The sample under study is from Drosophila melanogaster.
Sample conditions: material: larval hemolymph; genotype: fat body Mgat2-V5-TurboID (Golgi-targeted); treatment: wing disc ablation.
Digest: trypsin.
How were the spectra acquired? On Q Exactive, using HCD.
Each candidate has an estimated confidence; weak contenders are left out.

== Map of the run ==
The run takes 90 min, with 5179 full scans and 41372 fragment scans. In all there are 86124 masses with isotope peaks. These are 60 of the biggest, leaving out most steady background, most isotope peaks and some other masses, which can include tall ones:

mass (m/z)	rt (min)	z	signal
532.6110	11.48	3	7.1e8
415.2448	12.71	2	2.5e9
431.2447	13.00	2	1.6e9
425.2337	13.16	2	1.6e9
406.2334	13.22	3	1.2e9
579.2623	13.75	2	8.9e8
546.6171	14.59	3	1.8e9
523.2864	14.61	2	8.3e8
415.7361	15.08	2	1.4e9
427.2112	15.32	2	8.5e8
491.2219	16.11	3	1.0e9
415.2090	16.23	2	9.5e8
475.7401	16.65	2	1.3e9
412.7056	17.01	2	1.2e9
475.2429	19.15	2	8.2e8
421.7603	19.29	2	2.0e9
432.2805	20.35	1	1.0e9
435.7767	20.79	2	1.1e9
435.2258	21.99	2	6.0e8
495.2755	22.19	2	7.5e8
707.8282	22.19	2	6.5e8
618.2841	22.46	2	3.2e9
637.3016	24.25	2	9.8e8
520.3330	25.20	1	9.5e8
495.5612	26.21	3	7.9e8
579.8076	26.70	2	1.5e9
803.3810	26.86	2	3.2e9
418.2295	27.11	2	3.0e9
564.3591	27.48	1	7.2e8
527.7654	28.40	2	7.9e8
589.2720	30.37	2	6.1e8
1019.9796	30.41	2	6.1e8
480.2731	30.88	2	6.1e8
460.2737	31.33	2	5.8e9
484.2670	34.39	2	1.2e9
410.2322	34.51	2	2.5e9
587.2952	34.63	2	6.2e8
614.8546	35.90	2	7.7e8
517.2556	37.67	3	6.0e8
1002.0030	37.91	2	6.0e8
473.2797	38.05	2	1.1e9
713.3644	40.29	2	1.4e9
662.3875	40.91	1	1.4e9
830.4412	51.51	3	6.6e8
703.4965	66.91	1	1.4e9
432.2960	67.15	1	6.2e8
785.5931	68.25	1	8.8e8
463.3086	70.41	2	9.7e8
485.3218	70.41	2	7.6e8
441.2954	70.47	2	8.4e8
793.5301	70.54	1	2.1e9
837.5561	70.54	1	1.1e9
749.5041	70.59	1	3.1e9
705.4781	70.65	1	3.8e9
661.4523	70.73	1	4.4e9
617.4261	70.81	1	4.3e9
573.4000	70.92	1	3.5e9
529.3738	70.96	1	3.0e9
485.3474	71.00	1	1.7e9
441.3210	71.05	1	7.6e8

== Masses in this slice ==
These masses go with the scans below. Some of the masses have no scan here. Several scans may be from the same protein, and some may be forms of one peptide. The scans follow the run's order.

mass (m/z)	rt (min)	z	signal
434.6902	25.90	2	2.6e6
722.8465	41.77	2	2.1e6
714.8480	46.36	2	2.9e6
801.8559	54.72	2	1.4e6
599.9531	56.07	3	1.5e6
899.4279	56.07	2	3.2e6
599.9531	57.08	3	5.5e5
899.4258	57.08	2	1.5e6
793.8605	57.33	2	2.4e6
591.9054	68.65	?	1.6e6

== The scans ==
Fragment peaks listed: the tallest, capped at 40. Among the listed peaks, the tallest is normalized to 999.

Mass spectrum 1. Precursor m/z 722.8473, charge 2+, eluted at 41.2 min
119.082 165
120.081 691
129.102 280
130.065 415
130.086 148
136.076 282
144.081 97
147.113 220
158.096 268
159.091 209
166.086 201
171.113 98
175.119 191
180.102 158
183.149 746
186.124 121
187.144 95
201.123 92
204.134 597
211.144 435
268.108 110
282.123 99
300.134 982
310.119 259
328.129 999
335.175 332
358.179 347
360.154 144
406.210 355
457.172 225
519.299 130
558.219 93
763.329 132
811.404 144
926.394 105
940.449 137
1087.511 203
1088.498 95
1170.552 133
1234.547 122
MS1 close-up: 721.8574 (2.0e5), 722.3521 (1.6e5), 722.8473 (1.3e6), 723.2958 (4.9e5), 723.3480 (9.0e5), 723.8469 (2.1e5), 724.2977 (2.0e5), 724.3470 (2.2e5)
Matches:
1. PLM(+15.99)FEEYIAMGK | 99%
Source protein: Larval serum protein 1 alpha chain (Lsp1alpha, P11995)
Peak annotations: 120.081 imm(F); 129.102 y(1)-H2O; 130.086 y(1)-NH3; 136.076 imm(Y); 147.113 y(1); 183.149 a(2); 186.124 y(2)-H2O; 204.134 y(2); 211.144 b(2); 335.175 y(3); 358.179 b(3); 406.210 y(4); 519.299 y(5); 763.329 b(6); 811.404 y(7); 926.394 b(7); 940.449 y(8); 1087.511 y(9); 1170.552 y(10)-CH4SO; 1234.547 y(10)

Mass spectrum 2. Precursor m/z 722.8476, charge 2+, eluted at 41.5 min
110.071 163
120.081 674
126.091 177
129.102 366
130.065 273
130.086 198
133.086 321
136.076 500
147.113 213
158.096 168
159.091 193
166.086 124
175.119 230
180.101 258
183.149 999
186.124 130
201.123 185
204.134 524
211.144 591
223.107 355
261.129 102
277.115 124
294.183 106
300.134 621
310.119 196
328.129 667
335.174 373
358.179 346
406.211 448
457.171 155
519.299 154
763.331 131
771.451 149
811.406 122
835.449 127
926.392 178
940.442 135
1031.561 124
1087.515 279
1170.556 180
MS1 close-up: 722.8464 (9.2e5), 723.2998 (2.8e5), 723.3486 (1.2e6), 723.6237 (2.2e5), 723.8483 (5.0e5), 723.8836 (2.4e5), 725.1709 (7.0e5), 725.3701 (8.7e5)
The same precursor as scan 1 and at about the same time. Recurring here: scan 1's y(1), y(2), y(3), y(4), y(5), y(7), y(8) and y(9).
Matches:
1. PLM(+15.99)FEEYIAMGK | 99%
Source protein: Larval serum protein 1 alpha chain (Lsp1alpha, P11995)
Peak annotations: 120.081 imm(F); 129.102 y(1)-H2O; 130.086 y(1)-NH3; 136.076 imm(Y); 147.113 y(1); 183.149 a(2); 186.124 y(2)-H2O; 204.134 y(2); 211.144 b(2); 294.183 b(3)-CH4SO; 335.174 y(3); 358.179 b(3); 406.211 y(4); 519.299 y(5); 763.331 b(6); 811.406 y(7); 926.392 b(7); 940.442 y(8); 1087.515 y(9); 1170.556 y(10)-CH4SO

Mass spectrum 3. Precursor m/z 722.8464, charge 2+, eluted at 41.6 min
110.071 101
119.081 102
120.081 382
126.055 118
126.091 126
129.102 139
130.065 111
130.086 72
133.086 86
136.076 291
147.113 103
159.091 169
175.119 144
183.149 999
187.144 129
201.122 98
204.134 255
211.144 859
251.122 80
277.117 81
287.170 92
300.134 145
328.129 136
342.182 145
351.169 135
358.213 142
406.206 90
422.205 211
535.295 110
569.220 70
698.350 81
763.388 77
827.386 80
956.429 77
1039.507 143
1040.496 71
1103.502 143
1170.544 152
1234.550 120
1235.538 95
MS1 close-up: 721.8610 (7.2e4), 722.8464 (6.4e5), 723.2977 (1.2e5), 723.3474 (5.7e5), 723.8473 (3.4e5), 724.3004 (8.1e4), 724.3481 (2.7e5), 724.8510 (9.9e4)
The same precursor as scan 1 and at about the same time. A modification may sit on another residue here, which would move the fragments between the two sites. The peaks in common include that scan's b(2), y(1), y(2) and y(10).
Matches:
1. PLMFEEYIAM(+15.99)GK | 99%
Source protein: Larval serum protein 1 alpha chain (Lsp1alpha, P11995)
Peak annotations: 120.081 imm(F); 129.102 y(1)-H2O; 130.086 y(1)-NH3; 136.076 imm(Y); 147.113 y(1); 183.149 a(2); 204.134 y(2); 211.144 b(2); 277.117 FE internal; 287.170 y(3)-CH4SO; 342.182 b(3); 351.169 y(3); 422.205 y(4); 535.295 y(5); 569.220 FEEY internal; 698.350 y(6); 827.386 y(7); 956.429 y(8); 1039.507 y(9)-CH4SO; 1103.502 y(9); 1170.544 y(10)-CH4SO; 1234.550 y(10)

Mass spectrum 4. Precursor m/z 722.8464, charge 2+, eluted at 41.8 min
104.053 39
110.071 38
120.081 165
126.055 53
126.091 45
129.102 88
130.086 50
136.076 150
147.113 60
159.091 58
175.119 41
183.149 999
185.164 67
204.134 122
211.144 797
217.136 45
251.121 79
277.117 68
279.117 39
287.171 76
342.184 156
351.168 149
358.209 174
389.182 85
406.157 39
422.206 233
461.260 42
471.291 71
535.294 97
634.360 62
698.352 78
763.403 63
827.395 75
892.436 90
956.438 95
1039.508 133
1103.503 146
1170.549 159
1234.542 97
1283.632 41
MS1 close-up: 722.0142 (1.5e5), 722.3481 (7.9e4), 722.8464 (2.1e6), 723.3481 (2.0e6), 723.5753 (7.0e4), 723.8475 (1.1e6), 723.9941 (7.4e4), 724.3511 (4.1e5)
Same precursor as scan 3 and at about the same time. Shared peaks include that scan's y(3), y(4), y(5), y(6), y(7), y(8), y(9) and y(10).
Matches:
1. PLMFEEYIAM(+15.99)GK | 99%
Source protein: Larval serum protein 1 alpha chain (Lsp1alpha, P11995)
Peak annotations: 104.053 imm(M); 120.081 imm(F); 129.102 y(1)-H2O; 130.086 y(1)-NH3; 136.076 imm(Y); 147.113 y(1); 183.149 a(2); 204.134 y(2); 211.144 b(2); 251.121 MF-CO internal; 277.117 FE internal; 279.117 MF internal; 287.171 y(3)-CH4SO; 342.184 b(3); 351.168 y(3); 358.209 y(4)-CH4SO; 389.182 IAM(+15.99)G internal; 406.157 FEE internal; 422.206 y(4); 471.291 y(5)-CH4SO; 535.294 y(5); 698.352 y(6); 827.395 y(7); 892.436 y(8)-CH4SO; 956.438 y(8); 1039.508 y(9)-CH4SO; 1103.503 y(9); 1170.549 y(10)-CH4SO; 1234.542 y(10); 1283.632 y(11)-CH4SO

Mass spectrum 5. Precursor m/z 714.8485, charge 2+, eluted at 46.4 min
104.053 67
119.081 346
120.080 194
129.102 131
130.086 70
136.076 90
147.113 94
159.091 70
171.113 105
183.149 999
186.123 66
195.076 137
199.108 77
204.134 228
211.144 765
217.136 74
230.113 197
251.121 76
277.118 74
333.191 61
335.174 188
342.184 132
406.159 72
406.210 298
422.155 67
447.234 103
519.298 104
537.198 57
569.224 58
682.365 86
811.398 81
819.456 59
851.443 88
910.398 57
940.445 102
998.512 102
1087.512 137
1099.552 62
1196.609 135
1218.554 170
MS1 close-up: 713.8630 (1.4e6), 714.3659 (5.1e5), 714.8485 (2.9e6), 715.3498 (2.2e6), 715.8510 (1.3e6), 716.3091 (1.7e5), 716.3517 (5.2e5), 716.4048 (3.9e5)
Relative to scan 3, the neutral mass is about 16.00 Da lighter. Recurring here: that scan's b(2), b(3), y(1) and y(2). Shifted by that mass: scan 3's y(3) to 335.174, y(4) to 406.210, y(5) to 519.298, y(6) to 682.365, y(7) to 811.398.
Matches:
1. PLMFEEYIAMGK | 99%
Source protein: Larval serum protein 1 alpha chain (Lsp1alpha, P11995)
Peak annotations: 104.053 imm(M); 120.080 imm(F); 129.102 y(1)-H2O; 130.086 y(1)-NH3; 136.076 imm(Y); 147.113 y(1); 183.149 a(2); 186.123 y(2)-H2O; 204.134 y(2); 211.144 b(2); 277.118 FE internal; 335.174 y(3); 342.184 b(3); 406.159 FEE internal; 406.210 y(4); 422.155 EEY internal; 519.298 y(5); 537.198 MFEE internal; 569.224 FEEY internal; 682.365 y(6); 811.398 y(7); 910.398 b(7); 940.445 y(8); 1087.512 y(9); 1218.554 y(10)

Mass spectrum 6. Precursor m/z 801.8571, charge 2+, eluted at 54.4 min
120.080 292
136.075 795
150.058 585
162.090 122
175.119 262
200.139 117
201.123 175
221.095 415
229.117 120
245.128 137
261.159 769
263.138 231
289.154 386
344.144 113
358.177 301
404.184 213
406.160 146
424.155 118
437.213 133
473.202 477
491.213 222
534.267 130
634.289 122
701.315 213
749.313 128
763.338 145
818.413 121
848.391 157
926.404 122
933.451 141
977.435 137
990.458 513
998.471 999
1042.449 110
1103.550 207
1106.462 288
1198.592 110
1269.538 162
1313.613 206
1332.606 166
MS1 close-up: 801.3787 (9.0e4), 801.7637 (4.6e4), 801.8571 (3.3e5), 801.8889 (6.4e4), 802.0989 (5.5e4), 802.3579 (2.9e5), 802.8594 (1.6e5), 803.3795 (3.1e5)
Matches:
1. VEDPLM(+15.99)FEEYIAM | 98%
Source protein: Larval serum protein 1 alpha chain (Lsp1alpha, P11995)
Peak annotations: 120.080 imm(F); 136.075 imm(Y); 150.058 y(1); 201.123 a(2); 221.095 y(2); 229.117 b(2); 344.144 b(3); 358.177 PLM(+15.99) internal; 406.160 FEE internal; 424.155 M(+15.99)FE internal; 473.202 DPLM(+15.99) internal; 634.289 PLM(+15.99)FE internal; 701.315 b(6); 848.391 b(7); 977.435 b(8); 1106.462 b(9); 1269.538 b(10)

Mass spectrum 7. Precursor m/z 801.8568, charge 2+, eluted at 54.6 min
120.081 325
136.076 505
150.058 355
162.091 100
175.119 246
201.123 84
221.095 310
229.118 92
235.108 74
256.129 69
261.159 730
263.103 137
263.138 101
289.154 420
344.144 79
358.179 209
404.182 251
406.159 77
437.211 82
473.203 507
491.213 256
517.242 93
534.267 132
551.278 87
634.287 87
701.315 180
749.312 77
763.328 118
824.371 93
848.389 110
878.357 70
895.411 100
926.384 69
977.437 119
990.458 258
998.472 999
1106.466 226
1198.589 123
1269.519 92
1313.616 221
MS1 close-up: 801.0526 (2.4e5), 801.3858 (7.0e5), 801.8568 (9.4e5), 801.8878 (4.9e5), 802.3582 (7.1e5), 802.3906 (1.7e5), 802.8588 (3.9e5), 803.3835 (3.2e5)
The same precursor as scan 6 and at about the same time. Recurring here: scan 6's b(3), b(6), b(7), b(8), b(9), b(10), y(1) and y(2).
Matches:
1. VEDPLM(+15.99)FEEYIAM | 98%
Source protein: Larval serum protein 1 alpha chain (Lsp1alpha, P11995)
Peak annotations: 120.081 imm(F); 136.076 imm(Y); 150.058 y(1); 201.123 a(2); 221.095 y(2); 229.118 b(2); 344.144 b(3); 358.179 PLM(+15.99) internal; 406.159 FEE internal; 473.203 DPLM(+15.99) internal; 634.287 PLM(+15.99)FE internal; 701.315 b(6); 763.328 PLM(+15.99)FEE internal; 848.389 b(7); 977.437 b(8); 1106.466 b(9); 1269.519 b(10)

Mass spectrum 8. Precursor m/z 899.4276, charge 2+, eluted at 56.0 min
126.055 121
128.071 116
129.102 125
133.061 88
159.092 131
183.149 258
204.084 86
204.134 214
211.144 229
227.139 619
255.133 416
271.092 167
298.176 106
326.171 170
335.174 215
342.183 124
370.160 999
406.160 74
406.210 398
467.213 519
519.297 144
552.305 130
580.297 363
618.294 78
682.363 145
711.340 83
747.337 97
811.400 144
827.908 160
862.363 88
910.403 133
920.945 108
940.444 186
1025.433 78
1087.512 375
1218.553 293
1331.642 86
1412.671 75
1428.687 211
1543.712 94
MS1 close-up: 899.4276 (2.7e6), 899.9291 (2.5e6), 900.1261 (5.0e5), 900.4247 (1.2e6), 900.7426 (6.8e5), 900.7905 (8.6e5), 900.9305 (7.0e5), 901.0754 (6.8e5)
Relative to scan 5, this peptide measures about 369.16 Da heavier. Shared peaks include scan 5's y(3), y(4), y(5), y(6), y(7), y(8), y(9) and y(10). Moved by the same mass: that scan's b(2) to 580.297 (b(5) here), b(3) to 711.340 (b(6) here).
Matches:
1. (+26.02)-VEDPLMFEEYIAMGK | 90%
Source protein: Larval serum protein 1 alpha chain (Lsp1alpha, P11995)
Peak annotations: 129.102 y(1)-H2O; 183.149 PL-CO internal; 204.134 y(2); 211.144 PL internal; 227.139 a(2); 255.133 b(2); 326.171 DPL internal; 335.174 y(3); 342.183 PLM internal; 370.160 b(3); 406.160 FEE internal; 406.210 y(4); 467.213 b(4); 519.297 y(5); 552.305 a(5); 580.297 b(5); 618.294 PLMFE internal; 682.363 y(6); 711.340 b(6); 747.337 PLMFEE internal; 811.400 y(7); 940.444 y(8); 1087.512 y(9); 1218.553 y(10); 1331.642 y(11); 1428.687 y(12); 1543.712 y(13)

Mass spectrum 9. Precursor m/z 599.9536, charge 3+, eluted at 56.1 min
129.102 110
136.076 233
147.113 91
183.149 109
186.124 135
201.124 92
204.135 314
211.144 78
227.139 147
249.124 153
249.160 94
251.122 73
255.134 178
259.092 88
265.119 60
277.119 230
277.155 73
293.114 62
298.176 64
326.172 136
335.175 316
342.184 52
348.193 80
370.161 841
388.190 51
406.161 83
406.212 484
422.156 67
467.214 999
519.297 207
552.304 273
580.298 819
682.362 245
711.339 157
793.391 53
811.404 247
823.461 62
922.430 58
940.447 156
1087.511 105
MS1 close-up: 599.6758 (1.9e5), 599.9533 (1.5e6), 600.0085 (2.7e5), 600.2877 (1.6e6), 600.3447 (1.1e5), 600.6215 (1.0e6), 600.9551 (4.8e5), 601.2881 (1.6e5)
The same neutral mass as scan 8, in a different charge state and at about the same time. Recurring here: scan 8's y(2), y(3), y(4), y(5), y(6), y(7), y(8) and y(9).
Matches:
1. (+26.02)-VEDPLMFEEYIAMGK | 90%
Source protein: Larval serum protein 1 alpha chain (Lsp1alpha, P11995)
Peak annotations: 129.102 y(1)-H2O; 136.076 imm(Y); 147.113 y(1); 183.149 PL-CO internal; 186.124 y(2)-H2O; 204.135 y(2); 211.144 PL internal; 227.139 a(2); 249.124 FE-CO internal; 249.160 YI-CO internal; 255.134 b(2); 259.092 EE internal; 265.119 EY-CO internal; 277.119 FE internal; 277.155 YI internal; 293.114 EY internal; 326.172 DPL internal; 335.175 y(3); 342.184 PLM internal; 348.193 YIA internal; 370.161 b(3); 406.161 FEE internal; 406.212 y(4); 422.156 EEY internal; 467.214 b(4); 519.297 y(5); 552.304 a(5); 580.298 b(5); 682.362 y(6); 711.339 b(6); 793.391 y(7)-H2O; 811.404 y(7); 922.430 y(8)-H2O; 940.447 y(8); 1087.511 y(9)

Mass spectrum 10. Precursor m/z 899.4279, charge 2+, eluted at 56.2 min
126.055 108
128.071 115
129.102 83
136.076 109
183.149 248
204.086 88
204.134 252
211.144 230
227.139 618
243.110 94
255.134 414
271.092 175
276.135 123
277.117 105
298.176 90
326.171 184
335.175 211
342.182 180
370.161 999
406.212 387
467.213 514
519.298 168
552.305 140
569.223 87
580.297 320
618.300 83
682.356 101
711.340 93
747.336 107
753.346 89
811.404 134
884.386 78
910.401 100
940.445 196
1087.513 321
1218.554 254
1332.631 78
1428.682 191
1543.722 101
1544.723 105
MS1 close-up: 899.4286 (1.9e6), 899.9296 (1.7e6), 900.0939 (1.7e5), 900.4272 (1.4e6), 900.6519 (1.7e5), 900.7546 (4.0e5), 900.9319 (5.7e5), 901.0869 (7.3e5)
The same precursor as scan 8 and at about the same time. The peaks in common include scan 8's y(5), y(6), y(7), y(8), y(9), y(10), y(12) and y(13).
Matches:
1. (+26.02)-VEDPLMFEEYIAMGK | 90%
Source protein: Larval serum protein 1 alpha chain (Lsp1alpha, P11995)
Peak annotations: 129.102 y(1)-H2O; 136.076 imm(Y); 183.149 PL-CO internal; 204.134 y(2); 211.144 PL internal; 227.139 a(2); 255.134 b(2); 277.117 FE internal; 326.171 DPL internal; 335.175 y(3); 342.182 PLM internal; 370.161 b(3); 406.212 y(4); 467.213 b(4); 519.298 y(5); 552.305 a(5); 569.223 FEEY internal; 580.297 b(5); 618.300 PLMFE internal; 682.356 y(6); 711.340 b(6); 747.336 PLMFEE internal; 811.404 y(7); 940.445 y(8); 1087.513 y(9); 1218.554 y(10); 1428.682 y(12); 1543.722 y(13); 1544.723 y(13) 13C

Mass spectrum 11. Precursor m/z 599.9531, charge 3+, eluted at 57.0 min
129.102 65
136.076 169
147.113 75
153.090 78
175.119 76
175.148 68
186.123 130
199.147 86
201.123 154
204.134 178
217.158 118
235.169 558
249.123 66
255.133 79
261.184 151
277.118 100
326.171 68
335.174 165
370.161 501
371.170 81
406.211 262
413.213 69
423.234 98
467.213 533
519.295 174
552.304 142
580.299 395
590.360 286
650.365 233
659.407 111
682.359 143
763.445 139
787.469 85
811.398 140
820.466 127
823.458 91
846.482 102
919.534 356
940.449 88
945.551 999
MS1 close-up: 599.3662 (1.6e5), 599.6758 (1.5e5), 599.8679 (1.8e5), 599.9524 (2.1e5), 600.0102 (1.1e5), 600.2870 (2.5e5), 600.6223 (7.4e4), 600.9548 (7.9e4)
Same precursor as scan 9. Shared peaks include scan 9's y(1), y(2), y(3), y(4), y(5), y(6), y(7) and y(8).
Matches:
1. (+26.02)-VEDPLMFEEYIAMGK | 90%
Source protein: Larval serum protein 1 alpha chain (Lsp1alpha, P11995)
Peak annotations: 129.102 y(1)-H2O; 136.076 imm(Y); 147.113 y(1); 186.123 y(2)-H2O; 204.134 y(2); 255.133 b(2); 326.171 DPL internal; 335.174 y(3); 370.161 b(3); 406.211 y(4); 467.213 b(4); 519.295 y(5); 552.304 a(5); 580.299 b(5); 682.359 y(6); 811.398 y(7); 940.449 y(8)

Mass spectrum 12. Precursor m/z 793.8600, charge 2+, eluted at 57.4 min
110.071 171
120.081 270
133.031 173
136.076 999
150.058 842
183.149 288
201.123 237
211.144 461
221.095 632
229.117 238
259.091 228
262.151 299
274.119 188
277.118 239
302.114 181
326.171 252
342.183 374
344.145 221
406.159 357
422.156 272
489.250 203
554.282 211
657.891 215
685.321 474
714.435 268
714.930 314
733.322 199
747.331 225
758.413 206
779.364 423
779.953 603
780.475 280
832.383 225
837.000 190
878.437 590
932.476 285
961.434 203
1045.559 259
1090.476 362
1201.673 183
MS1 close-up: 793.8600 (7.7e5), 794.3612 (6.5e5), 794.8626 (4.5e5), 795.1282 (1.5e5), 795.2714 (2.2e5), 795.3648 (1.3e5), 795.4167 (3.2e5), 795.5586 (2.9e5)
Compared with scan 7, this peptide measures about 15.99 Da lighter. The peaks in common include that scan's b(2), b(3), y(1) and y(2). Moved by the same mass: that scan's b(6) to 685.321, b(7) to 832.383, b(8) to 961.434, b(9) to 1090.476.
Matches:
1. VEDPLMFEEYIAM | 99%
Source protein: Larval serum protein 1 alpha chain (Lsp1alpha, P11995)
Peak annotations: 120.081 imm(F); 136.076 imm(Y); 150.058 y(1); 201.123 a(2); 221.095 y(2); 229.117 b(2); 326.171 DPL internal; 342.183 PLM internal; 344.145 b(3); 406.159 FEE internal; 422.156 EEY internal; 489.250 PLMF internal; 554.282 b(5); 685.321 b(6); 832.383 b(7); 961.434 b(8); 1090.476 b(9)

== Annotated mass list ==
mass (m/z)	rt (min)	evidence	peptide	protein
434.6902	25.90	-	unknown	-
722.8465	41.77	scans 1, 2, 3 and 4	PLM(+15.99)FEEYIAMGK	Lsp1alpha
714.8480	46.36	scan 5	PLMFEEYIAMGK	Lsp1alpha
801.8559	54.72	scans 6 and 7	VEDPLM(+15.99)FEEYIAM	Lsp1alpha
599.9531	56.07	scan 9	(+26.02)-VEDPLMFEEYIAMGK	Lsp1alpha
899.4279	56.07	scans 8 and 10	(+26.02)-VEDPLMFEEYIAMGK	Lsp1alpha
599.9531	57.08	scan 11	(+26.02)-VEDPLMFEEYIAMGK	Lsp1alpha
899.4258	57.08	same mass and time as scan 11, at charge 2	(+26.02)-VEDPLMFEEYIAMGK	Lsp1alpha
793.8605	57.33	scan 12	VEDPLMFEEYIAM	Lsp1alpha
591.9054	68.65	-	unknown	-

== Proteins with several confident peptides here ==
- Scans 1, 2, 3, 4, 5, 6, 7, 8, 9, 10, 11 and 12: 3 peptides of Larval serum protein 1 alpha chain (Lsp1alpha, P11995). These scans cover residues 46-60 of its 816 residues.